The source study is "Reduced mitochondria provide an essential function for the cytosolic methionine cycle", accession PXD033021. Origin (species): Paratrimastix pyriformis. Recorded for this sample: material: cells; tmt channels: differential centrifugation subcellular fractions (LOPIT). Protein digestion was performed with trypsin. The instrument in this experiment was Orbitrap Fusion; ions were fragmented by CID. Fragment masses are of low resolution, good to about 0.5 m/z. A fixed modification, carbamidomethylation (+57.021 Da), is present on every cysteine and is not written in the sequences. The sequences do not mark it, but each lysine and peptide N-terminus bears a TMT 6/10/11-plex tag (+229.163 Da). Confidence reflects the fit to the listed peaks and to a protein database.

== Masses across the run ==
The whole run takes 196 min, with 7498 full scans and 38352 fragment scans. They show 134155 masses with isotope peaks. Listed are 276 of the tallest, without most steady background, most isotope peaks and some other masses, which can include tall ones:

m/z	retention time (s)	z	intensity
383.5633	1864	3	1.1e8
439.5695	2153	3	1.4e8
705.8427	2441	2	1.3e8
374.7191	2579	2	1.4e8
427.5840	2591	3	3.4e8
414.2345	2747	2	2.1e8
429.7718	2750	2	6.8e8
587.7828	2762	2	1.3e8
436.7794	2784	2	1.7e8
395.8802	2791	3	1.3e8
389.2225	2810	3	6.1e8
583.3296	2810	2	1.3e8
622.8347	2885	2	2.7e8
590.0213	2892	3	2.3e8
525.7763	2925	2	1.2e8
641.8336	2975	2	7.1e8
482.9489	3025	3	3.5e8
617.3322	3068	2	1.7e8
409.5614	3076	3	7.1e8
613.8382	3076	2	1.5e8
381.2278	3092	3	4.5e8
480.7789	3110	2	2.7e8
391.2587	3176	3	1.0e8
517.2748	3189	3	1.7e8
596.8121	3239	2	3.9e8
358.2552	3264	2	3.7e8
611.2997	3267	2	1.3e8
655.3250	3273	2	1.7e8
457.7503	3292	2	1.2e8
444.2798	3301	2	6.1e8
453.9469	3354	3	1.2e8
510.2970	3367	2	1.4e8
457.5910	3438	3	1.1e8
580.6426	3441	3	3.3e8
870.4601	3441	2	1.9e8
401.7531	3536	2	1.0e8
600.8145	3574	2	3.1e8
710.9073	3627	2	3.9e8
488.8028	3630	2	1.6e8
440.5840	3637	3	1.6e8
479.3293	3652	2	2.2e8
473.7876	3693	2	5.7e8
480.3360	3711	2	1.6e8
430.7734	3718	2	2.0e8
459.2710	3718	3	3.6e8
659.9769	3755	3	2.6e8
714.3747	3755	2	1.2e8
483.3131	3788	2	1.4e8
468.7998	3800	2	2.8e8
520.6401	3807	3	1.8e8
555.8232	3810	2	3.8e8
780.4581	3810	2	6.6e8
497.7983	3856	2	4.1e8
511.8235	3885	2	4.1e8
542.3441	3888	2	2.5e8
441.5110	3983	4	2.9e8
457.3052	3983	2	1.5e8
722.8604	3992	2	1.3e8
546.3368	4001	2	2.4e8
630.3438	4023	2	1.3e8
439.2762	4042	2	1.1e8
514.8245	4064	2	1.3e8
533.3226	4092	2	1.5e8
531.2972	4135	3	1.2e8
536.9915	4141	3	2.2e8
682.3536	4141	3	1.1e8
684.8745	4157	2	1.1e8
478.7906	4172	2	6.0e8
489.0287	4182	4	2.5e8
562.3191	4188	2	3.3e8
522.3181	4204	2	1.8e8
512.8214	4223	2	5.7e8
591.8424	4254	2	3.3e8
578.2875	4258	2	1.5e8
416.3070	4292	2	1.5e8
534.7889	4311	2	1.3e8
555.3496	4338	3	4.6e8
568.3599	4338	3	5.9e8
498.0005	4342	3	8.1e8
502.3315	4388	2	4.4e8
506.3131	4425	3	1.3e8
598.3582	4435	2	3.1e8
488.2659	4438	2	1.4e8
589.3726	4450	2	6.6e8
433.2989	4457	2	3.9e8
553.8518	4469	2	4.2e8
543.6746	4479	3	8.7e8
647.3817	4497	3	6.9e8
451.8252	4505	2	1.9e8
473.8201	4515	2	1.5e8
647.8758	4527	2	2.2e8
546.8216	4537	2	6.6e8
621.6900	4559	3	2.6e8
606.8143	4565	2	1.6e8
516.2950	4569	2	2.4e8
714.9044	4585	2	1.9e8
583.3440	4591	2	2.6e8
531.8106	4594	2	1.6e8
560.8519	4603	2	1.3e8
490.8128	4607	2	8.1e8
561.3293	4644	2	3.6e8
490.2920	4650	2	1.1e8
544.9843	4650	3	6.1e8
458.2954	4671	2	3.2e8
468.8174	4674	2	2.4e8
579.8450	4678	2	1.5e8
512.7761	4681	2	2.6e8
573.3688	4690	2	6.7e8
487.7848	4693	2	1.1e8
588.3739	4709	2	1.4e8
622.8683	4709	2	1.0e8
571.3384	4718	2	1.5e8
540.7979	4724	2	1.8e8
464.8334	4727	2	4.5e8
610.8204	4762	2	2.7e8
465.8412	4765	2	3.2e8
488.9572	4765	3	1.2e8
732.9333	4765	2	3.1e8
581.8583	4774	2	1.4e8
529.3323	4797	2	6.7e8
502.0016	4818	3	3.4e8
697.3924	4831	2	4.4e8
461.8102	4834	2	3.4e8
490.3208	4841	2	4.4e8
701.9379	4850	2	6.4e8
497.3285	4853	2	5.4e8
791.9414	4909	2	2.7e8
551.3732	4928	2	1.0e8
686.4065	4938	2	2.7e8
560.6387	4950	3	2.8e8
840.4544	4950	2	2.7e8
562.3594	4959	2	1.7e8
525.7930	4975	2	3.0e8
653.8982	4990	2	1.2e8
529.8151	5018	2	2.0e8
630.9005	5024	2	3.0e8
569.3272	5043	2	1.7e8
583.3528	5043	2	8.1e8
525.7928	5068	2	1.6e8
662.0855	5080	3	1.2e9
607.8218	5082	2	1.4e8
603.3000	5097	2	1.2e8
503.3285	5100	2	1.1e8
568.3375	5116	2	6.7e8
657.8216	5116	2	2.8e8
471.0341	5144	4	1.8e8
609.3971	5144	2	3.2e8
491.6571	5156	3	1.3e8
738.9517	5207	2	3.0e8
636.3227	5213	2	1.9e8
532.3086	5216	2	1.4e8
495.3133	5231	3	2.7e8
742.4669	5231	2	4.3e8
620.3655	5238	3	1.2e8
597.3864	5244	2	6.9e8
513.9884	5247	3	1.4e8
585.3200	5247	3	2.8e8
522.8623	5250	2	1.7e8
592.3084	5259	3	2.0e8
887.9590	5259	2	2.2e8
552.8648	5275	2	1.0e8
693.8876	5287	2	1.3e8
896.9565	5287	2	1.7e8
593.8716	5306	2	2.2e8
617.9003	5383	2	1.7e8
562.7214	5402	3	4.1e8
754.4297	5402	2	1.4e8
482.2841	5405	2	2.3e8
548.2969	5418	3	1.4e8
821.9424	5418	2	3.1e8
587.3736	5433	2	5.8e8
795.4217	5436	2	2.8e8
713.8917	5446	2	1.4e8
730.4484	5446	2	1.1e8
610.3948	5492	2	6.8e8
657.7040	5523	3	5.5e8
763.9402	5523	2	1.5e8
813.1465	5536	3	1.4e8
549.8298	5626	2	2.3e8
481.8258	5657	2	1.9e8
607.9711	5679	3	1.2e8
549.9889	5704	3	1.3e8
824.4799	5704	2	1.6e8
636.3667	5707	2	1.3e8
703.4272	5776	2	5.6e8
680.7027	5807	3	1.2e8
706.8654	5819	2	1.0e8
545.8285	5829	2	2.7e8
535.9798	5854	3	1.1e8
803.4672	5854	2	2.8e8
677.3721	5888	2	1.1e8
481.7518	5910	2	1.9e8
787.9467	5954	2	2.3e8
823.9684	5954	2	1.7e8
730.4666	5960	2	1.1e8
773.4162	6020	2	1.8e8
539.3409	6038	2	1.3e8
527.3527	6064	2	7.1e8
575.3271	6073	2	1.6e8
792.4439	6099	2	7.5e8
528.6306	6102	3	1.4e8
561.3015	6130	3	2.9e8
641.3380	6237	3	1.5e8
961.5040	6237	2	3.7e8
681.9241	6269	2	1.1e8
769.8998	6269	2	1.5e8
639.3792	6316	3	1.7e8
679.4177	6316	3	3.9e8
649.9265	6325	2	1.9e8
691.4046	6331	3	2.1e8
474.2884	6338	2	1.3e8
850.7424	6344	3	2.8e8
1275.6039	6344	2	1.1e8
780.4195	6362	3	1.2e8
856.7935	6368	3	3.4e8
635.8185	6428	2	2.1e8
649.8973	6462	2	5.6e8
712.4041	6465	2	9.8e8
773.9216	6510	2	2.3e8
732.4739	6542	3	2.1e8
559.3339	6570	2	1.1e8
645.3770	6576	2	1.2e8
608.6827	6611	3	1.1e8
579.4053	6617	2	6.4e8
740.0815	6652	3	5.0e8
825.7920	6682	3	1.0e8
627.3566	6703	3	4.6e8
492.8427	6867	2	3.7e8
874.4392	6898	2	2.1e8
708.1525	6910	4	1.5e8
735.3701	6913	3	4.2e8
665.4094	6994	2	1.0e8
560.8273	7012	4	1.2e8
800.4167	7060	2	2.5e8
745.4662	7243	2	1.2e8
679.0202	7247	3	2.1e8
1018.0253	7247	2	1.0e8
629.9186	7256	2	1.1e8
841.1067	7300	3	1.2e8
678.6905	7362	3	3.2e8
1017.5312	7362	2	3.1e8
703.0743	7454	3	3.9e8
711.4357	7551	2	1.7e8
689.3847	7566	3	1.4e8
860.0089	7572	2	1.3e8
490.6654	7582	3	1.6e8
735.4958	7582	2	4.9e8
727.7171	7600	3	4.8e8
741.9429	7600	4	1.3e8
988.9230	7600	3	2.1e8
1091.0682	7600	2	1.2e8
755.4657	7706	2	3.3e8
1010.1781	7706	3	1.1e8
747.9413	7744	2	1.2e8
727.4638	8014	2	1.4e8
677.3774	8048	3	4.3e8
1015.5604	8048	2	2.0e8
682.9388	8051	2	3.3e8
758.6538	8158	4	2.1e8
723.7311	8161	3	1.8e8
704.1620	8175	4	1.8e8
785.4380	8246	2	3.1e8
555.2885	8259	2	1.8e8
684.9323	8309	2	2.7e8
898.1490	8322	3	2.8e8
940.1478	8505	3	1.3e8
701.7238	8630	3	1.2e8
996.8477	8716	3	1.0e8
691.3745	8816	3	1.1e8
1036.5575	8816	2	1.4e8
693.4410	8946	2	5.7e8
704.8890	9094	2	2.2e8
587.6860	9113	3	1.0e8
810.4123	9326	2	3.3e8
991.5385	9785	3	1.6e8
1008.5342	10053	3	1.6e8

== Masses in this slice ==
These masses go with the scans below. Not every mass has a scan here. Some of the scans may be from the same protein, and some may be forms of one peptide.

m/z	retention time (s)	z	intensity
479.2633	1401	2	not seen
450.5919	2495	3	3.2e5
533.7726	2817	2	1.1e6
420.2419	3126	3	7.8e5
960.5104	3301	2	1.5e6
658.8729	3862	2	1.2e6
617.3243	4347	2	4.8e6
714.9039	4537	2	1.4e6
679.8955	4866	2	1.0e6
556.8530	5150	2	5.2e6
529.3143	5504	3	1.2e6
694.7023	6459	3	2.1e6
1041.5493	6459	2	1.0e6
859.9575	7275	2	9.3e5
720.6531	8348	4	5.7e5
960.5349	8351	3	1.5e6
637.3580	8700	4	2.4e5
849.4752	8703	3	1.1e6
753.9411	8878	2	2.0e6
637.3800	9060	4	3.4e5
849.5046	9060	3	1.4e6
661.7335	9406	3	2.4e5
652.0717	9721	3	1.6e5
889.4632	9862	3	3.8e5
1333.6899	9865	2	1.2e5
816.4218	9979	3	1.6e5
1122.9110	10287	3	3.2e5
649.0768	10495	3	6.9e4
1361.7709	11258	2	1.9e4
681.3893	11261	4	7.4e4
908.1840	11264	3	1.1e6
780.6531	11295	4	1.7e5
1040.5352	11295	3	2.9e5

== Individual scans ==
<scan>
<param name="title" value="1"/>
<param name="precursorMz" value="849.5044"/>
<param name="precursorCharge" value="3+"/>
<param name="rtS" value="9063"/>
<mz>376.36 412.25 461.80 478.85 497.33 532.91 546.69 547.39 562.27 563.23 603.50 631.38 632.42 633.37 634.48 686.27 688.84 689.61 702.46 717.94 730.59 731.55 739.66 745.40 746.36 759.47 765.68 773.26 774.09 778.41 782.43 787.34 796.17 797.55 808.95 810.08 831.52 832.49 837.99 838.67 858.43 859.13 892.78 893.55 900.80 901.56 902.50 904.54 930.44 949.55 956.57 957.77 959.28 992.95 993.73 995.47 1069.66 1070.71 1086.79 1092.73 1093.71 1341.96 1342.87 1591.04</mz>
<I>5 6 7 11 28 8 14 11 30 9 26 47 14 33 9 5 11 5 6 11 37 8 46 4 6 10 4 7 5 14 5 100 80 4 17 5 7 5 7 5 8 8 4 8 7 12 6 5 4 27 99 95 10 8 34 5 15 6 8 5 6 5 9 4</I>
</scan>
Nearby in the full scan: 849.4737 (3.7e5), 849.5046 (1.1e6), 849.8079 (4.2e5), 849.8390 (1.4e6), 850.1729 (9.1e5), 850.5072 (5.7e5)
Likeliest peptide: LDLDHVAVLGNTLPLIAGEK
Confidence in the match: confident, 99%
Fragment matches:
mz,ion
376.36,y1
412.25,b5²⁺
461.80,b6²⁺
478.85,y7²⁺
497.33,b7²⁺
546.69,b8²⁺
562.27,y3
563.23,y3+i
603.50,b9²⁺
633.37,y4
634.48,y4+i
686.27,b4
688.84,b11²⁺
730.59,b12-H2O²⁺
739.66,b12²⁺
746.36,y5
796.17,b13²⁺
904.54,b6-H2O
956.57,y7
1069.66,y8
1070.71,y8+i
1092.73,b8
1093.71,y19-H2O²⁺

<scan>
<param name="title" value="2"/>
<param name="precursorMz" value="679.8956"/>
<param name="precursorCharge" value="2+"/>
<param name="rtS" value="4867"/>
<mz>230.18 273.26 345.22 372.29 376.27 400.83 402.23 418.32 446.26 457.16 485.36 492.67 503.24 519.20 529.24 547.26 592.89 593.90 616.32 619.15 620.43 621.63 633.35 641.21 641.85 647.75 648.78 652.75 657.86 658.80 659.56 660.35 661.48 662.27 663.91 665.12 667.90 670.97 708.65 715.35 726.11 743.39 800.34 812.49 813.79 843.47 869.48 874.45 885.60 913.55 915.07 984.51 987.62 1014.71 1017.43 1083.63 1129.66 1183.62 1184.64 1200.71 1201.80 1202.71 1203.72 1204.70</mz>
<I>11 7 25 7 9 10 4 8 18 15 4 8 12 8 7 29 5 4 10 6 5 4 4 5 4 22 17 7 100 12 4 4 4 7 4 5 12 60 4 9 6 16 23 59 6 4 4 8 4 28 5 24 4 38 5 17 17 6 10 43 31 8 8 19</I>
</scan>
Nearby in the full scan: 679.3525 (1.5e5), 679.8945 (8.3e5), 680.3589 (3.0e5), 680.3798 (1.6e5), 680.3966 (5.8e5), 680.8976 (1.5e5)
Likeliest peptide: DTTPVGLAVTR
Confidence in the match: confident, 99%
Fragment matches:
mz,ion
345.22,b1
418.32,a2
446.26,b2 or y4
519.20,a3
529.24,b3-H2O
547.26,b3
616.32,y6 or a4
670.97,prec-H2O²⁺
715.35,y7
743.39,b5
800.34,b6
812.49,y8
885.60,a7
913.55,y9 or b7
984.51,b8
1014.71,y10
1083.63,b9
1184.64,b10

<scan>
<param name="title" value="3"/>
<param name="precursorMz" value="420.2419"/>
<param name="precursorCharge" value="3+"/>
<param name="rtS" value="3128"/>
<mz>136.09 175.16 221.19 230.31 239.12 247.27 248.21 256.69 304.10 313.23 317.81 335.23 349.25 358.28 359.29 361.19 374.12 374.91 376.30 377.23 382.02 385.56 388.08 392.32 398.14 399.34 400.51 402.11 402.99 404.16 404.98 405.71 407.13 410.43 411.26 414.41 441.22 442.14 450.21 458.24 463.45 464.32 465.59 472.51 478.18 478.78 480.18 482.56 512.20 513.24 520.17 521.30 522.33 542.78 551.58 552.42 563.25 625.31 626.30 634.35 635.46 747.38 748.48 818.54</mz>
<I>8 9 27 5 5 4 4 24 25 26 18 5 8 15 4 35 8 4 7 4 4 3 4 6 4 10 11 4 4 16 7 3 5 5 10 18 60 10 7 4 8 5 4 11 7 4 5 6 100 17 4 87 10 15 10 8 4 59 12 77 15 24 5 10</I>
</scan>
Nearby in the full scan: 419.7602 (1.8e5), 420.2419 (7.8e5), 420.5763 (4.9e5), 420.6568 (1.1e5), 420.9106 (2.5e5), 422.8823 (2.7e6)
Likeliest peptide: QYLLAHER
Confidence in the match: confident, 99%
Fragment matches:
mz,ion
136.09,immonium Y
175.16,y1
221.19,y3²⁺
256.69,y4²⁺
304.10,y2
313.23,y5²⁺
317.81,b3²⁺
358.28,b1
359.29,b1+i
414.41,prec-H2O³⁺
441.22,y3
442.14,y3+i
512.20,y4
513.24,y4+i
521.30,b2
522.33,b2+i
542.78,b7²⁺
625.31,y5
626.30,y5+i
634.35,b3
635.46,b3+i
747.38,b4
748.48,b4+i
818.54,b5

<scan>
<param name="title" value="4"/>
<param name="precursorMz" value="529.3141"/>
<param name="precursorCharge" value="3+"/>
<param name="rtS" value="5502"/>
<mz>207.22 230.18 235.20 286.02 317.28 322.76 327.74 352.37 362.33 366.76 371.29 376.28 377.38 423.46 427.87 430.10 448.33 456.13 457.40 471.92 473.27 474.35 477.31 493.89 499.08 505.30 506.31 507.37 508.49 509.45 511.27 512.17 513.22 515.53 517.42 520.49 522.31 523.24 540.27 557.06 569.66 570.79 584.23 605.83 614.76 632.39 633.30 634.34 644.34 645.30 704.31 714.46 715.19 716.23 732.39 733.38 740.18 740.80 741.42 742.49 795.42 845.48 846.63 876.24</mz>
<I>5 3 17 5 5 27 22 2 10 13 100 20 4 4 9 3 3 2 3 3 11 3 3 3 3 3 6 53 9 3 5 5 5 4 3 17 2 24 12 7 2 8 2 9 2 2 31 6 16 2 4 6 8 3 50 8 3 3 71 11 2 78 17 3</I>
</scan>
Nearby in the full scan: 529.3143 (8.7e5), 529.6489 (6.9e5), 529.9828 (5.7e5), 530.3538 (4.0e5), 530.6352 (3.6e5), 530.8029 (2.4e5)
Likeliest peptide: AFGQVLPHMK
Confidence in the match: confident, 99%
Fragment matches:
mz,ion
322.76,y3²⁺
366.76,b5²⁺
371.29,y4²⁺
376.28,y1
377.38,y1+i
427.87,y5²⁺
448.33,b2
505.30,b3
507.37,y2
508.49,y2+i
523.24,prec-H2O³⁺
540.27,b8²⁺
605.83,b9²⁺
633.30,b4
634.34,b4+i
644.34,y3
645.30,y3+i
732.39,b5
733.38,b5+i
741.42,y4
742.49,y4+i
845.48,b6
846.63,b6+i

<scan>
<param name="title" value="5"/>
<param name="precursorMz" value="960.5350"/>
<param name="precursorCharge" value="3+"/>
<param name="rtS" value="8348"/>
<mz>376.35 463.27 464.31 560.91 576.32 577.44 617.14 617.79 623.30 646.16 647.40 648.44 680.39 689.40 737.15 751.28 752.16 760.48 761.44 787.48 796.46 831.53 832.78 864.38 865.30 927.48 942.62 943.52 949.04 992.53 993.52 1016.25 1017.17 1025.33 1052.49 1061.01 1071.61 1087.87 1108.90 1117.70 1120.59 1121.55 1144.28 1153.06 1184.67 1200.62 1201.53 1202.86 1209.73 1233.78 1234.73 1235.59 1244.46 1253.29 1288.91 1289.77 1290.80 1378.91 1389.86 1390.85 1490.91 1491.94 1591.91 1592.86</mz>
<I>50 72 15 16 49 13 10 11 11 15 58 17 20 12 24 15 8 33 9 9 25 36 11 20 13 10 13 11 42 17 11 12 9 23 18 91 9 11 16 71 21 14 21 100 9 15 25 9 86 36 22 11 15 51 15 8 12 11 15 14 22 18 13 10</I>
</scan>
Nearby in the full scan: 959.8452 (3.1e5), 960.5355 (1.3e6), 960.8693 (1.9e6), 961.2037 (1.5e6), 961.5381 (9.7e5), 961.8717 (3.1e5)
Likeliest peptide: TYEGALQQLGSLTSNQQALALSK
Confidence in the match: confident, 99%
Fragment matches:
mz,ion
376.35,y1
463.27,y2
464.31,y2+i
576.32,y3
577.44,y3+i
623.30,b3
647.40,y4
648.44,y4+i
680.39,b4
689.40,b11²⁺
737.15,b12-H2O²⁺
751.28,b5
760.48,y5
761.44,y5+i
796.46,b13²⁺
831.53,y6
864.38,b6
865.30,b6+i
942.62,y7-NH3
992.53,b7
993.52,b7+i
1016.25,b17-H2O²⁺
1025.33,b17²⁺
1061.01,b18²⁺
1087.87,y8
1120.59,b8
1121.55,b8+i
1153.06,b20²⁺
1184.67,y9-NH3 or y21-H2O²⁺
1201.53,y9
1233.78,b9
1234.73,b9+i
1288.91,y10
1289.77,y10+i
1290.80,b10
1389.86,y11
1390.85,y11+i
1490.91,b12
1491.94,b12+i
1591.91,b13
1592.86,b13+i

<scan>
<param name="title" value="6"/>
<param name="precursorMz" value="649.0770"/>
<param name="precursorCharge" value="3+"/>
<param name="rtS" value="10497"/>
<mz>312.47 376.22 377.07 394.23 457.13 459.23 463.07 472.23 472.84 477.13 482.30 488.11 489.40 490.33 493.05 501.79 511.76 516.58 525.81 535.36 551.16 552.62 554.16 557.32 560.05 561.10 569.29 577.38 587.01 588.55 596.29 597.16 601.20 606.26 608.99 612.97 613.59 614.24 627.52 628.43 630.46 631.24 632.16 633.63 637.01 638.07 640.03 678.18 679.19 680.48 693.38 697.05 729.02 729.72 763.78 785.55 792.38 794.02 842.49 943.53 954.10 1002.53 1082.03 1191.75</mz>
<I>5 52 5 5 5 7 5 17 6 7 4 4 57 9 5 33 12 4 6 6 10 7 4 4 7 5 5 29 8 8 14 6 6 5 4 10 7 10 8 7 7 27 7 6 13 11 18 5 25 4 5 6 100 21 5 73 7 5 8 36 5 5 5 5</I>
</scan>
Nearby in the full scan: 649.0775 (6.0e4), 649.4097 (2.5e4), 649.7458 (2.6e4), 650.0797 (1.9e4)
Likeliest peptide: DLVTALTPLFGVIK
Confidence in the match: confident, 99%
Fragment matches:
mz,ion
376.22,y1
377.07,y1+i
472.23,b7²⁺ or y2-NH3
489.40,y2
490.33,y2+i
501.79,y7²⁺
511.76,b8-H2O²⁺
552.62,y8²⁺
557.32,b3
577.38,b9²⁺
588.55,y3
608.99,y9²⁺
627.52,y4-H2O
679.19,b11²⁺
729.02,b12²⁺
785.55,b13²⁺
842.49,b6
943.53,b7
1002.53,y7

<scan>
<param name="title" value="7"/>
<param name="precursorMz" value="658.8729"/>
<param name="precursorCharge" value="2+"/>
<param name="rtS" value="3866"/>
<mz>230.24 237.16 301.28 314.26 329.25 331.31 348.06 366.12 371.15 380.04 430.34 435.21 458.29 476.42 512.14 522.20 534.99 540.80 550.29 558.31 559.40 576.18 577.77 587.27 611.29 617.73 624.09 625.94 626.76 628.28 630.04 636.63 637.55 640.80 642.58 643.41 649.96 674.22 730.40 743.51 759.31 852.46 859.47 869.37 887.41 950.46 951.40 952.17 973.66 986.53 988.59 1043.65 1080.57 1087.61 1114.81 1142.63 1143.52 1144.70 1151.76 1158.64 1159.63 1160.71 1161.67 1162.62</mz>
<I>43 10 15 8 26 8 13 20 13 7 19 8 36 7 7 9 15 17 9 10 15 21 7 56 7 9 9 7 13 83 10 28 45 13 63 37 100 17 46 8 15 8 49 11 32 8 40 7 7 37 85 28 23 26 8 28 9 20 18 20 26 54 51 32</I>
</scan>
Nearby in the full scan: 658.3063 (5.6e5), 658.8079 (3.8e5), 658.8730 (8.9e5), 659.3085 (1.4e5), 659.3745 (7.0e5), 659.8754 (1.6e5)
Likeliest peptide: VEEATQVGVR
Confidence in the match: confident, 99%
Fragment matches:
mz,ion
301.28,a1
314.26,y3-NH3
329.25,b1
331.31,y3
458.29,b2
558.31,y5
559.40,a3
587.27,b3
649.96,prec-H2O²⁺
730.40,y7
759.31,b5
859.47,y8
869.37,b6-H2O
887.41,b6
986.53,b7
988.59,y9
1043.65,b8
1142.63,b9
1143.52,b9+i

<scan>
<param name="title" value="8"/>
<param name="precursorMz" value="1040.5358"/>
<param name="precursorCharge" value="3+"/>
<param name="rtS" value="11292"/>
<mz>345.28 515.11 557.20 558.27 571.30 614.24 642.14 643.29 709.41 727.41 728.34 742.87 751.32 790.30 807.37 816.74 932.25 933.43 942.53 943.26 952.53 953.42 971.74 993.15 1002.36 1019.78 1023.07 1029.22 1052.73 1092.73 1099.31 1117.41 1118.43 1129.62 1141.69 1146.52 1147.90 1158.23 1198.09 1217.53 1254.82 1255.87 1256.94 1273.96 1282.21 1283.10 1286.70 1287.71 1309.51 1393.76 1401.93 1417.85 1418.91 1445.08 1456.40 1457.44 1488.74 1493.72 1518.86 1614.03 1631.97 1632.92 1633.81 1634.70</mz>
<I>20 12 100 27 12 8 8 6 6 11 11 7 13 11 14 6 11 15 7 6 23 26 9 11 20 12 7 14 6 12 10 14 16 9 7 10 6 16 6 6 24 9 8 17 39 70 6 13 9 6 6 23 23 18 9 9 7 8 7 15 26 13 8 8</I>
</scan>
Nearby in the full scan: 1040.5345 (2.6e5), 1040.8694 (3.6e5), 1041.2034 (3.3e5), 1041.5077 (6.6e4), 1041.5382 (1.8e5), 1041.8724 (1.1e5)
Likeliest peptide: DAVVQLSQALYTISNAVDDCGLPDLGR
Confidence in the match: confident, 99%
Fragment matches:
mz,ion
345.28,y3 or b1
557.20,y5
558.27,y5+i
614.24,b4
727.41,y7
816.74,b13²⁺
933.43,y17²⁺
942.53,b7
952.53,b16²⁺
993.15,b17-H2O²⁺
1002.36,y9 or b17²⁺
1052.73,b8-H2O
1117.41,y10 or b19²⁺
1141.69,b9
1254.82,b10
1255.87,b10+i
1282.21,b22²⁺
1287.71,y12
1401.93,y13
1417.85,b11
1418.91,b11+i
1445.08,b25²⁺
1488.74,y14
1518.86,b12
1614.03,b13-H2O
1631.97,b13
1632.92,b13+i

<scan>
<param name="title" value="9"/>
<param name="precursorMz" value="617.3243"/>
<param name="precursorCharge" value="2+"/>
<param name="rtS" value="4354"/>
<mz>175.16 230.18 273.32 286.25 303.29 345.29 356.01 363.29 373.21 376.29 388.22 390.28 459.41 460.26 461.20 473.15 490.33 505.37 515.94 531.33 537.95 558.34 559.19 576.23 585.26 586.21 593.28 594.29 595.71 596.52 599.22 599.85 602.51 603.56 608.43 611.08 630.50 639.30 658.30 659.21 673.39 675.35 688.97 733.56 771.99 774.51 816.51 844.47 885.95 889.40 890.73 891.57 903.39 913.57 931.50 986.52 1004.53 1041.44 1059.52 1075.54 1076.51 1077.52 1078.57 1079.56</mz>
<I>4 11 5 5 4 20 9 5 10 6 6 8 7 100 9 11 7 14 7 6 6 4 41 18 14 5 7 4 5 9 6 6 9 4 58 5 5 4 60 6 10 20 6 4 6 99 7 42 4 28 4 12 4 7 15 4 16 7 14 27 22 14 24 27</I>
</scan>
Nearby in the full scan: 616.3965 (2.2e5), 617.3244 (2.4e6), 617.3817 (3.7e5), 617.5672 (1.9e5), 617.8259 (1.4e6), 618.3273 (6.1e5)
Likeliest peptide: DDVVWSQR
Confidence in the match: confident, 99%
Fragment matches:
mz,ion
175.16,y1
303.29,y2
345.29,b1
373.21,y3-NH3
390.28,y3
460.26,b2
461.20,b2+i
531.33,a3
558.34,y4-H2O
559.19,b3
576.23,y4
608.43,prec-H2O²⁺
658.30,b4
659.21,b4+i
675.35,y5
774.51,y6
816.51,a5
844.47,b5
889.40,y7
913.57,b6-H2O
931.50,b6
1041.44,b7-H2O
1059.52,b7

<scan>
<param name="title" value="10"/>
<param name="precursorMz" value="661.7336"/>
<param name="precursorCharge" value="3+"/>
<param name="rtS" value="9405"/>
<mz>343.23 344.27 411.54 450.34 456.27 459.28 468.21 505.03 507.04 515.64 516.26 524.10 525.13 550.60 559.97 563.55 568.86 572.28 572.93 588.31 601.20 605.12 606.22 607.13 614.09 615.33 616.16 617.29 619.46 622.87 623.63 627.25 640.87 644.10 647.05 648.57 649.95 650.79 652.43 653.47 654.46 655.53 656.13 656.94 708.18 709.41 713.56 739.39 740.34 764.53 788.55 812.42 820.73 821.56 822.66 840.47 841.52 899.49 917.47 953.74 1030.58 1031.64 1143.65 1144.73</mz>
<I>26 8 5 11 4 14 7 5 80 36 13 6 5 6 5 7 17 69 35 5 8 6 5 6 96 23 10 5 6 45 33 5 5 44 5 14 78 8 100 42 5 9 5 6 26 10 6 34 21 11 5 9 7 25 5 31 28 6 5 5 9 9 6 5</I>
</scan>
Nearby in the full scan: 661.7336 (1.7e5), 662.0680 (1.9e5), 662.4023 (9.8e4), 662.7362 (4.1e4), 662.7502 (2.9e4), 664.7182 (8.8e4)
Likeliest peptide: QFTPLTLLTSPVLPAR
Confidence in the match: confident, 99%
Fragment matches:
mz,ion
343.23,y3
456.27,y4
459.28,b6²⁺
572.28,b8²⁺
588.31,b3-H2O
614.09,b9-H2O²⁺
622.87,b9²⁺
640.87,y12²⁺
652.43,y6
653.47,y6+i
739.39,y7
740.34,y7+i
764.53,b12²⁺
840.47,y8
899.49,b6-H2O
917.47,b6
953.74,y9
1030.58,b7
1143.65,b8
1144.73,b8+i

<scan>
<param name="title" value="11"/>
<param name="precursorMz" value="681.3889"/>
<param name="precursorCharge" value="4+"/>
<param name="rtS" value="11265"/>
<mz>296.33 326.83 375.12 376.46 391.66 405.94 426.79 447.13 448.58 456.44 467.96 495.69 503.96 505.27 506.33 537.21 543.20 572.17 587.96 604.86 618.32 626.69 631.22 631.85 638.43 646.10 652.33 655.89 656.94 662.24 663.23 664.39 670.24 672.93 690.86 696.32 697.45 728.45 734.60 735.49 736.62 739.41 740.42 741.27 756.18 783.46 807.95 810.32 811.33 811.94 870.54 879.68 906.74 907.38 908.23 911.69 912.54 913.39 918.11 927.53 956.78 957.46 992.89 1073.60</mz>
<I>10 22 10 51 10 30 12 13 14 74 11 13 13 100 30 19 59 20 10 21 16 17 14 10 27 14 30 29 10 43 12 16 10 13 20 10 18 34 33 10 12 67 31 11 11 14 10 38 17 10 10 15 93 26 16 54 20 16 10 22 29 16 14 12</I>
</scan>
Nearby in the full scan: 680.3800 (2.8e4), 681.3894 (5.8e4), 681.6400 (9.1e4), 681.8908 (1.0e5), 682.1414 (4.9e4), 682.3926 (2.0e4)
Likeliest peptide: SLIPGITPTDFVADTLISFEK
Confidence in the match: confident, 99%
Fragment matches:
mz,ion
326.83,y3²⁺
376.46,y1
456.44,b7²⁺
505.27,y2
506.33,y2+i
543.20,b3
652.33,y3
697.45,b5
739.41,y4
740.42,y4+i
810.32,b6
811.33,b6+i
879.68,b15²⁺
906.74,y14²⁺
911.69,b7
912.54,b7+i

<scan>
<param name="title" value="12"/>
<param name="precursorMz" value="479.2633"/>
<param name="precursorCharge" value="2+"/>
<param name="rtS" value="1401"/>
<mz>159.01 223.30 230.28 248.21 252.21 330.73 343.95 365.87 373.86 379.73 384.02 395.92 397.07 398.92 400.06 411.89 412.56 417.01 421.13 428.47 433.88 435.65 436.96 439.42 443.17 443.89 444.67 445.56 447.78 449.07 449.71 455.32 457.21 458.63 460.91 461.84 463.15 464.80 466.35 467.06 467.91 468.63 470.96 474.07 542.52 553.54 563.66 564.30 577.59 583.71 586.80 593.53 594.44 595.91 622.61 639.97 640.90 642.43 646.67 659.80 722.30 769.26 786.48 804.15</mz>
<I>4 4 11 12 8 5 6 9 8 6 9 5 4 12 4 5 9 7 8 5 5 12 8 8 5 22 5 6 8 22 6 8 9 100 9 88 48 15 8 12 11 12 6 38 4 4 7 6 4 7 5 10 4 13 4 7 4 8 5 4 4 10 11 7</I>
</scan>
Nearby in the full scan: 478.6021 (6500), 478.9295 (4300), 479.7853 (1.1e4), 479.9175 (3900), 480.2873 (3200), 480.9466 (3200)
Likeliest peptide: unassigned

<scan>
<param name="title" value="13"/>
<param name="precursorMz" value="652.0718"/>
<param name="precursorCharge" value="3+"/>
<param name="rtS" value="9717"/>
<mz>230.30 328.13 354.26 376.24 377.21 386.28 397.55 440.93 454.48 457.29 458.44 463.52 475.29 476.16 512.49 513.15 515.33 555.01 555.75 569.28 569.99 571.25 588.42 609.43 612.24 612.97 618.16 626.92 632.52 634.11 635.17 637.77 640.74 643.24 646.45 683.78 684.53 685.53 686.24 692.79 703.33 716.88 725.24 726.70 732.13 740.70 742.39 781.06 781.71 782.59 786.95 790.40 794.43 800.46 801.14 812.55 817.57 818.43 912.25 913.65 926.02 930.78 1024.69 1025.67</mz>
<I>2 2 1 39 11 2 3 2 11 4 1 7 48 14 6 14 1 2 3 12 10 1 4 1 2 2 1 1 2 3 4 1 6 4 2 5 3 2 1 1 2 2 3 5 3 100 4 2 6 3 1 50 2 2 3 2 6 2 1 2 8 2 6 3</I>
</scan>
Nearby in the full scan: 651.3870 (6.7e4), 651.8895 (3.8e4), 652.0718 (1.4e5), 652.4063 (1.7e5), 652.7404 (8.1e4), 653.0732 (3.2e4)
Likeliest peptide: GVPELSIVIDNLVK
Confidence in the match: confident, 99%
Fragment matches:
mz,ion
376.24,y1
377.21,y1+i
454.48,b7-H2O²⁺
457.29,y2-H2O
458.44,y2-H2O+i
463.52,b7²⁺
475.29,y2
476.16,y2+i
513.15,b8²⁺
569.28,b9²⁺
588.42,y3
725.24,b5
740.70,b12²⁺
781.06,b13-H2O²⁺
790.40,b13²⁺
794.43,b6-H2O
817.57,y5
818.43,y5+i
1024.69,b8
1025.67,b8+i

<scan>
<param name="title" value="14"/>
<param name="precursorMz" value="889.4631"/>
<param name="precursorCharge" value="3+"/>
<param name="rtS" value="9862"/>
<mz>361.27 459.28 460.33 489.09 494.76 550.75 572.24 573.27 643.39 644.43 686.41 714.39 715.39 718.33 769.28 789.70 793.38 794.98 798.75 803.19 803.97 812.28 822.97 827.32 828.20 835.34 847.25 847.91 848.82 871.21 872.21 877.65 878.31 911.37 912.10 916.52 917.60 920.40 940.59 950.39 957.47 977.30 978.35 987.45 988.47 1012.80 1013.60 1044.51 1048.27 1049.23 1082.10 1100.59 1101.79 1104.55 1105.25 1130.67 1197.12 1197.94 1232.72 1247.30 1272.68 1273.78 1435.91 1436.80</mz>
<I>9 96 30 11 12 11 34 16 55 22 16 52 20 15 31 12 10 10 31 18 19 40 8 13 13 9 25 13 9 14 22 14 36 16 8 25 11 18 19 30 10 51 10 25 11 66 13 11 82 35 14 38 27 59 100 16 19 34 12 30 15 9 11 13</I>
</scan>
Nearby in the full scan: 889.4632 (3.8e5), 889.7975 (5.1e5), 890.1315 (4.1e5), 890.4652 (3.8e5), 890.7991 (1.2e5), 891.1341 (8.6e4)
Likeliest peptide: LEDVTEALGDYTSSEIAAINAVR
Confidence in the match: confident, 99%
Fragment matches:
mz,ion
459.28,y4
460.33,y4+i
572.24,y5
573.27,y5+i
643.39,y6
644.43,y6+i
686.41,b4
714.39,y7
715.39,y7+i
718.33,b11²⁺
769.28,b12²⁺
812.28,b13²⁺
911.37,b15-H2O²⁺
916.52,b6
917.60,b6+i
920.40,b15²⁺
940.59,y18²⁺
977.30,b16²⁺
987.45,b7
988.47,b7+i
1012.80,b17²⁺
1048.27,b18²⁺
1100.59,b8
1104.55,b19²⁺
1130.67,y11
1197.12,b21²⁺
1272.68,b10
1273.78,b10+i

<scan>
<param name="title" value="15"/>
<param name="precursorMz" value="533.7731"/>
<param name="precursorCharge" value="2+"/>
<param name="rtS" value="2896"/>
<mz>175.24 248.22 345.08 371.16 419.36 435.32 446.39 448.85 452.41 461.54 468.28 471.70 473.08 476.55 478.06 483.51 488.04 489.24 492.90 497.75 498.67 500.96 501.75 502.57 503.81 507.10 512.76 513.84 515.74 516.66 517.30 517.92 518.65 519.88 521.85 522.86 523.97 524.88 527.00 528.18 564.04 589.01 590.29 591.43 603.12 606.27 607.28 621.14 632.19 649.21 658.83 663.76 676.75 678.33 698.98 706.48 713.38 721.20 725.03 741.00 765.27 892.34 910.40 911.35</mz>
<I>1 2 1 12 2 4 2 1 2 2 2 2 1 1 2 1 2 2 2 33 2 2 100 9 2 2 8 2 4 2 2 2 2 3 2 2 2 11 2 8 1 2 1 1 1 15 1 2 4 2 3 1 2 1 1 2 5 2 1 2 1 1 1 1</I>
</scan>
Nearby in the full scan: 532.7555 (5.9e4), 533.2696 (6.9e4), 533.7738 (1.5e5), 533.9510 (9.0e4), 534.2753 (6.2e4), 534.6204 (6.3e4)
Likeliest peptide: no confident match

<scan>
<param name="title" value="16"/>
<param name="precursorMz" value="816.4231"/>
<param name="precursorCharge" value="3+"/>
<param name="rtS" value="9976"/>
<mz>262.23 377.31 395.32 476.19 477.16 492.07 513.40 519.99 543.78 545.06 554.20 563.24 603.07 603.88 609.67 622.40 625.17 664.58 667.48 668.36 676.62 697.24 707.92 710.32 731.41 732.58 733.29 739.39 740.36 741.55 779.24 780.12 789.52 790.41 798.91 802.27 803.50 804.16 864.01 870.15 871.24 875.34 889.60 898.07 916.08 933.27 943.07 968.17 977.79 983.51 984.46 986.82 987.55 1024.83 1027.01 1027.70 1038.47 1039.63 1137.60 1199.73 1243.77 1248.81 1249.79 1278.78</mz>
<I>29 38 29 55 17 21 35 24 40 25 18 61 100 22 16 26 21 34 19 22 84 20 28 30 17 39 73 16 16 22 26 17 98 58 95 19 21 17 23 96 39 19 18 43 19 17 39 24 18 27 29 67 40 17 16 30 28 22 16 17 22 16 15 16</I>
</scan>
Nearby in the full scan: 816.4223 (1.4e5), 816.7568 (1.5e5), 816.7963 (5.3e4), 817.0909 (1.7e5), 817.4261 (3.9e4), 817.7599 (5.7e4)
Likeliest peptide: SLSFPQTDVFLICFSVDSR
Confidence in the match: confident, 99%
Fragment matches:
mz,ion
262.23,y2
377.31,y3
476.19,y4
477.16,y4+i
563.24,y5
603.07,b9²⁺
622.40,y10²⁺
664.58,b4
667.48,b10-H2O²⁺
676.62,b10²⁺
710.32,y6
733.29,b11²⁺
789.52,b12²⁺
889.60,b6
943.07,b14²⁺
983.51,y8
986.82,b15²⁺
1027.01,b16-H2O²⁺
1243.77,y10

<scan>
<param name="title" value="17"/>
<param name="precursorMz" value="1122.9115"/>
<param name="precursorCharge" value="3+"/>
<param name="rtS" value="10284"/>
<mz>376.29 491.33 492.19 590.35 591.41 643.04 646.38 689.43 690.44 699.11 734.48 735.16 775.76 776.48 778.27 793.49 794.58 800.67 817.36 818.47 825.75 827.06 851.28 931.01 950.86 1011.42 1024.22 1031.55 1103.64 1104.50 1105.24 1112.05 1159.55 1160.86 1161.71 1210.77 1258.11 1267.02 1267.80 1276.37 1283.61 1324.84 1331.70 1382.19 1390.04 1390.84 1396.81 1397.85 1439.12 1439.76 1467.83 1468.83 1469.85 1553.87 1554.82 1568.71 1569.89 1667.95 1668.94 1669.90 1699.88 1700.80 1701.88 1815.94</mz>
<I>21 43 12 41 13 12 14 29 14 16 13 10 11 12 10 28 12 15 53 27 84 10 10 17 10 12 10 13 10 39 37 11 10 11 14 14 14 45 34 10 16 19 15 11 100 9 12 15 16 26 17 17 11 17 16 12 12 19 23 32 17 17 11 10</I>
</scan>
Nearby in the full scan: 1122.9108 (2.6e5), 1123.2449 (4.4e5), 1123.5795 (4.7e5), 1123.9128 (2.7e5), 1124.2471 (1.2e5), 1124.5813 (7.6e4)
Likeliest peptide: TSNNFPTEYLATVFDNYETLQVVDK
Confidence in the match: confident, 99%
Fragment matches:
mz,ion
376.29,y1
491.33,y2
492.19,y2+i
590.35,y3
591.41,y3+i
646.38,b4
689.43,y4
690.44,y4+i
793.49,b5
794.58,b5+i
817.36,y5
818.47,y5+i
825.75,b13-H2O²⁺
950.86,y14²⁺
1031.55,y7
1103.64,b8-NH3
1104.50,b17²⁺
1159.55,b18-H2O²⁺
1160.86,y8
1267.02,b20-H2O²⁺
1283.61,b9
1396.81,b10
1439.12,b23²⁺
1439.76,a11
1467.83,b11
1468.83,b11+i
1568.71,b12
1569.89,b12+i
1667.95,b13
1668.94,b13+i
1699.88,y12
1700.80,y12+i

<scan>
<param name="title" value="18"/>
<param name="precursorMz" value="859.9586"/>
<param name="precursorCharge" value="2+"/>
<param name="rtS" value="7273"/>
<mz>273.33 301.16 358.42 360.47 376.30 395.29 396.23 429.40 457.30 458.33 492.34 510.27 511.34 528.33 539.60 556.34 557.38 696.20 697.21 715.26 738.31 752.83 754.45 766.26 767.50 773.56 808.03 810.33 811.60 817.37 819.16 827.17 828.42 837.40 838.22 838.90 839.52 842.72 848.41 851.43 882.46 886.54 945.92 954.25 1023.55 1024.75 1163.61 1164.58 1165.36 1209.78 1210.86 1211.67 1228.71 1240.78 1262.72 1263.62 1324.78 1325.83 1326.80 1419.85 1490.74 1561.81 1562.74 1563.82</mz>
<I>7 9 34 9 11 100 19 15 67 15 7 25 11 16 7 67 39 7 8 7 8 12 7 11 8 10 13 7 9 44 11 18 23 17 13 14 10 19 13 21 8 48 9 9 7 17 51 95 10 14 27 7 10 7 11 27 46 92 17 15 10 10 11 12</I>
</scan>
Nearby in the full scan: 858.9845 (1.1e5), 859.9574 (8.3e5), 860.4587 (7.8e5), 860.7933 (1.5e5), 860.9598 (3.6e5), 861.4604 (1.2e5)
Likeliest peptide: unassigned

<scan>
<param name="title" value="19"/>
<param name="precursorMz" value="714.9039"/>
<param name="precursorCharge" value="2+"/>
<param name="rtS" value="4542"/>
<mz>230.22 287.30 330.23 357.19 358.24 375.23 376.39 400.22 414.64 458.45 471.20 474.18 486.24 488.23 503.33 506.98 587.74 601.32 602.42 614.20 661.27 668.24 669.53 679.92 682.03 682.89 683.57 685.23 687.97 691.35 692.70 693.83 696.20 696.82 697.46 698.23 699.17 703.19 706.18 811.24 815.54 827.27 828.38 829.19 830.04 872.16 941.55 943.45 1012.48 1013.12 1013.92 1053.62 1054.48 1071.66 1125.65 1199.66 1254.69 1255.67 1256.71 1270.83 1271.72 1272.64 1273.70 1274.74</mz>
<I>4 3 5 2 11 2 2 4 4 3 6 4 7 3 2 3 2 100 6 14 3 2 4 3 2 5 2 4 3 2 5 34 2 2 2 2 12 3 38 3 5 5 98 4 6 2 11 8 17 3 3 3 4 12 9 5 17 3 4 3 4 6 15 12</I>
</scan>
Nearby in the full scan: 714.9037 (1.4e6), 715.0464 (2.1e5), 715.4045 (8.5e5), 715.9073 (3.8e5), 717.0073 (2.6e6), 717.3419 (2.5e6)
Likeliest peptide: QQQVDLALER
Confidence in the match: confident, 99%
Fragment matches:
mz,ion
330.23,a1
358.24,b1
400.22,y3-NH3
471.20,y4-NH3
486.24,b2
488.23,y4
601.32,y5
602.42,y5+i
614.20,b3
706.18,prec-H2O²⁺
815.54,y7
828.38,b5
829.19,b5+i
941.55,b6
943.45,y8
1012.48,b7
1053.62,y9-H2O
1054.48,y9-NH3
1071.66,y9
1125.65,b8
1254.69,b9
1255.67,b9+i

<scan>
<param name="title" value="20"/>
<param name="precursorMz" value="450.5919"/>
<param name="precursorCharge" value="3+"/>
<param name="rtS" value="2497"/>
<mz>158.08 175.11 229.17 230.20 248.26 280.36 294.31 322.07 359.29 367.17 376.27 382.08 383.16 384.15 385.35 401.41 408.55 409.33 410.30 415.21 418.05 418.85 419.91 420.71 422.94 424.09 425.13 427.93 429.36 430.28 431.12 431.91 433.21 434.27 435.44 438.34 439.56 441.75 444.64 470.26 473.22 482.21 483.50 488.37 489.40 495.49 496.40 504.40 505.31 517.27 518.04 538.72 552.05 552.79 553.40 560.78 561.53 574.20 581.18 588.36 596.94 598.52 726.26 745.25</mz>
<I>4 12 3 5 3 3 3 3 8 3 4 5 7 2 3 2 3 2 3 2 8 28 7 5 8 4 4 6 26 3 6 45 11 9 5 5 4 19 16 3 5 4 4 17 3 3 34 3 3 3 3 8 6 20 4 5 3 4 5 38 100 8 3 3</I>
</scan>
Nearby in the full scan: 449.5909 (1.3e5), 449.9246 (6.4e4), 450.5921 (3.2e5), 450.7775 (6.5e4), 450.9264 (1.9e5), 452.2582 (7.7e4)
Likeliest peptide: KCDEIAR
Confidence in the match: leaning, 75%
Competing matches: anything else (doubtful, 25%)
Fragment matches:
mz,ion
175.11,y1
359.29,y3
431.91,b3²⁺
444.64,prec-H2O³⁺
488.37,y4
489.40,y4+i
496.40,b4²⁺
552.79,b5²⁺
588.36,b6²⁺

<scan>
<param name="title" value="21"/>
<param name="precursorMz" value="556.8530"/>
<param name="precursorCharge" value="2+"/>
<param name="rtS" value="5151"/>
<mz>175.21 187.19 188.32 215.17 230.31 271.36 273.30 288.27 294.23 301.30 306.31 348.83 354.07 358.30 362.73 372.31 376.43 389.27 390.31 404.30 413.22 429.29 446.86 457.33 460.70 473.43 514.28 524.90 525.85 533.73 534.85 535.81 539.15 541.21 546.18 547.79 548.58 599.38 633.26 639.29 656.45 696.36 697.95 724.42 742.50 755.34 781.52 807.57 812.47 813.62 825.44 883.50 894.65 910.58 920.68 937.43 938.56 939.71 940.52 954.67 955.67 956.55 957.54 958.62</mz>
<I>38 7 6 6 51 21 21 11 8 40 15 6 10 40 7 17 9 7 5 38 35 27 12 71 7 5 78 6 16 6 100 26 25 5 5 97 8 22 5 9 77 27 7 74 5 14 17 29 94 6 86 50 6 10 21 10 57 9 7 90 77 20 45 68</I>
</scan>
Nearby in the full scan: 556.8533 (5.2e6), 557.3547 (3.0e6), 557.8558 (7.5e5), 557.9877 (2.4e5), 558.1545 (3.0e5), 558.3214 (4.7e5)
Likeliest peptide: AGVGPLTLR
Confidence in the match: confident, 99%
Fragment matches:
mz,ion
175.21,y1
273.30,a1
288.27,y2
301.30,b1
358.30,b2
372.31,y3-NH3
389.27,y3
429.29,a3
457.33,b3
514.28,b4
547.79,prec-H2O²⁺
599.38,y5
639.29,y6-NH3
656.45,y6
724.42,b6
755.34,y7
807.57,b7-H2O
812.47,y8
813.62,y8+i
825.44,b7
910.58,a8
938.56,b8
939.71,b8+i

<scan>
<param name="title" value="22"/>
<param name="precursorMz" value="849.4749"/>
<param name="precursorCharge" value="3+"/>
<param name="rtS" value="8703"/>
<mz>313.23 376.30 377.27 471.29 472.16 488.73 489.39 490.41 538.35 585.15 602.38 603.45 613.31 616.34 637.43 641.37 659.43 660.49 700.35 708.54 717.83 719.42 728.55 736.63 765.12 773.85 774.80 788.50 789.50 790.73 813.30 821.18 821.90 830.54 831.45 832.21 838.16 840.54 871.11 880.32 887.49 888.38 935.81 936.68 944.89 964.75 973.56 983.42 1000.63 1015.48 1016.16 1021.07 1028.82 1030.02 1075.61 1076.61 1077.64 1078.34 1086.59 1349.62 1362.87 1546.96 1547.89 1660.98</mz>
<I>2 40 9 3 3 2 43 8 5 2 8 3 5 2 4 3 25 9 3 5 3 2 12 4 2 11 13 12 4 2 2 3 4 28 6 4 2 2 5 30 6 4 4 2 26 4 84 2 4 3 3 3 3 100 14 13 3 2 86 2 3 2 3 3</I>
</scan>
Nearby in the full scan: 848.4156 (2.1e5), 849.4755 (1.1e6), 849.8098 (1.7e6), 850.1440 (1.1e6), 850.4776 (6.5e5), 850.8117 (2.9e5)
Likeliest peptide: LQAASCNTPTCIIVEGLLK
Confidence in the match: confident, 99%
Fragment matches:
mz,ion
376.30,y1
377.27,y1+i
489.39,y2
490.41,y2+i
602.38,y3
603.45,y3+i
613.31,b4
641.37,y4-H2O
659.43,y4
660.49,y4+i
700.35,b5
736.63,y11²⁺
773.85,b12²⁺
788.50,y5
789.50,y5+i
830.54,b13²⁺
871.11,b14-H2O²⁺
880.32,b14²⁺
887.49,y6
888.38,y6+i
944.89,b15²⁺
1000.63,y7
1030.02,b17²⁺
1075.61,b8

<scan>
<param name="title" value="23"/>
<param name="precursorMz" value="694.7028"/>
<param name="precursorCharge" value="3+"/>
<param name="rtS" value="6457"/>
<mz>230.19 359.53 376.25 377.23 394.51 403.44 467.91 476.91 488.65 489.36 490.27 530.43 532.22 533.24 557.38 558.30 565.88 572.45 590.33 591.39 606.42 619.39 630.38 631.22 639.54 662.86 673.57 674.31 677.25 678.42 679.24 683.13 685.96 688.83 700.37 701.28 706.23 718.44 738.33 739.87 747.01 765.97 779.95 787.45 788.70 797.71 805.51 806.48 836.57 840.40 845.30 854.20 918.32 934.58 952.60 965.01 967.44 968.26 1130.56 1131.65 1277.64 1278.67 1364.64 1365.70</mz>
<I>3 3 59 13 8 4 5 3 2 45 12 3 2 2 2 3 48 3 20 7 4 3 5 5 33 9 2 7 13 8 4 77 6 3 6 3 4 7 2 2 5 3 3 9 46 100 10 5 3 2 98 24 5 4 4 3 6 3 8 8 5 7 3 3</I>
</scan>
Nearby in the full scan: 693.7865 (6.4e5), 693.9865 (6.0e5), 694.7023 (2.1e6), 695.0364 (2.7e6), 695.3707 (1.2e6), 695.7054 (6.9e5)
Likeliest peptide: SSQSSFNYFSQTLK
Confidence in the match: confident, 99%
Fragment matches:
mz,ion
376.25,y1
377.23,y1+i
476.91,y6²⁺
489.36,y2
490.27,y2+i
532.22,b3
558.30,y7²⁺
565.88,b8²⁺
572.45,y3-H2O
590.33,y3
591.39,y3+i
619.39,b4
630.38,b9-H2O²⁺
639.54,b9²⁺
683.13,b10²⁺
700.37,y4-H2O
701.28,y4-H2O+i
706.23,b5
718.44,y4
747.01,b11²⁺
787.45,y5-H2O
788.70,b12-H2O²⁺
797.71,b12²⁺
805.51,y5
806.48,y5+i
854.20,b13²⁺
934.58,y6-H2O
952.60,y6
967.44,b7
968.26,b7+i
1130.56,b8
1277.64,b9
1364.64,b10
1365.70,b10+i

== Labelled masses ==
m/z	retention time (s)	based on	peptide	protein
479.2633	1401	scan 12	unknown	-
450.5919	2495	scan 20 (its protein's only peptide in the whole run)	KCDEIAR (uncertain)	Uncharacterized protein (A0ABQ8UMN7), if the peptide is right (rests on one peptide)
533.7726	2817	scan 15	unknown	-
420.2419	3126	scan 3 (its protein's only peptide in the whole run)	QYLLAHER	Aminotransferase (A0ABQ8UH07) (rests on one peptide)
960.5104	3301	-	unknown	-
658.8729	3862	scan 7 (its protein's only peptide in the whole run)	VEEATQVGVR	glucose-6-phosphate 1-epimerase (A0ABQ8UCI7) (rests on one peptide)
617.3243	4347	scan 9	DDVVWSQR	Transmembrane 9 superfamily member (A0ABQ8U9B9)
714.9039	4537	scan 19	QQQVDLALER	Pre-rRNA-processing protein RIX1 N-terminal domain-containing protein (A0ABQ8UVU8)
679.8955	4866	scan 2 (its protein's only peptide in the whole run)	DTTPVGLAVTR	Uncharacterized protein (A0ABQ8UY47) (rests on one peptide)
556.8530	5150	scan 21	AGVGPLTLR	Transmembrane 9 superfamily member (A0ABQ8U9B9)
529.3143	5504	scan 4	AFGQVLPHMK	Uncharacterized protein (A0ABQ8UHT7)
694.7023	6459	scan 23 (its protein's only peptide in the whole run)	SSQSSFNYFSQTLK	Signal recognition particle receptor subunit alpha (A0ABQ8UU29) (rests on one peptide)
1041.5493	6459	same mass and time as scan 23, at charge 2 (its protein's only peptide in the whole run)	SSQSSFNYFSQTLK	Signal recognition particle receptor subunit alpha (A0ABQ8UU29) (rests on one peptide)
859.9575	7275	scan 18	unknown	-
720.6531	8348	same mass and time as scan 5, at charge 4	TYEGALQQLGSLTSNQQALALSK	tetrahydrofolate synthase (A0ABQ8UTY6)
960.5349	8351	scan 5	TYEGALQQLGSLTSNQQALALSK	tetrahydrofolate synthase (A0ABQ8UTY6)
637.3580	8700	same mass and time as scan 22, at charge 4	LQAASCNTPTCIIVEGLLK	Uncharacterized protein (A0ABQ8UHT7)
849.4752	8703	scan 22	LQAASCNTPTCIIVEGLLK	Uncharacterized protein (A0ABQ8UHT7)
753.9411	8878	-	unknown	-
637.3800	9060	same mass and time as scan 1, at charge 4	LDLDHVAVLGNTLPLIAGEK	tetrahydrofolate synthase (A0ABQ8UTY6)
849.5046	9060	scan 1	LDLDHVAVLGNTLPLIAGEK	tetrahydrofolate synthase (A0ABQ8UTY6)
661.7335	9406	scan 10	QFTPLTLLTSPVLPAR	Pantetheine-phosphate adenylyltransferase (A0ABQ8ULH8)
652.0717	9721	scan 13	GVPELSIVIDNLVK	Uncharacterized protein (A0ABQ8UHT7)
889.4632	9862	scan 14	LEDVTEALGDYTSSEIAAINAVR	Pantetheine-phosphate adenylyltransferase (A0ABQ8ULH8)
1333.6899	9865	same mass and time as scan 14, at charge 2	LEDVTEALGDYTSSEIAAINAVR	Pantetheine-phosphate adenylyltransferase (A0ABQ8ULH8)
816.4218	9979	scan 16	SLSFPQTDVFLICFSVDSR	Rho-related protein rac1A (A0ABQ8UJ44)
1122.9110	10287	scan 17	TSNNFPTEYLATVFDNYETLQVVDK	Rho-related protein rac1A (A0ABQ8UJ44)
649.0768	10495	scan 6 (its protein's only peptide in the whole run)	DLVTALTPLFGVIK	Uncharacterized protein (A0ABQ8UFQ0) (rests on one peptide)
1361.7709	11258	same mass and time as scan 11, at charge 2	SLIPGITPTDFVADTLISFEK	Transmembrane 9 superfamily member (A0ABQ8U9B9)
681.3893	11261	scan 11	SLIPGITPTDFVADTLISFEK	Transmembrane 9 superfamily member (A0ABQ8U9B9)
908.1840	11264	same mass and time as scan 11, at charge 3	SLIPGITPTDFVADTLISFEK	Transmembrane 9 superfamily member (A0ABQ8U9B9)
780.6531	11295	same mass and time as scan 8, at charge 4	DAVVQLSQALYTISNAVDDCGLPDLGR	Uncharacterized protein (A0ABQ8UHT7)
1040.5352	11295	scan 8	DAVVQLSQALYTISNAVDDCGLPDLGR	Uncharacterized protein (A0ABQ8UHT7)

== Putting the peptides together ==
- Scans 1 and 5: 2 peptides of tetrahydrofolate synthase (PAPYR_1465, A0ABQ8UTY6). These scans cover residues 6-28 and 178-197 of its 601 residues.
- Scans 4, 8, 13 and 22: 4 peptides of Uncharacterized protein (PAPYR_5319, A0ABQ8UHT7). These scans cover residues 160-188, 215-241 and 659-672 of its 887 residues.
- Scans 9, 11 and 21: 3 peptides of Transmembrane 9 superfamily member (PAPYR_9107, A0ABQ8U9B9). These scans cover residues 17-37, 269-276 and 422-430 of its 804 residues.
- Scans 10 and 14: 2 peptides of Pantetheine-phosphate adenylyltransferase (PAPYR_4841, A0ABQ8ULH8). These scans cover residues 93-115 and 119-134 of its 344 residues.
- Scans 16 and 17: 2 peptides of Rho-related protein rac1A (PAPYR_7226, A0ABQ8UJ44). These scans cover residues 32-56 and 101-119 of its 222 residues.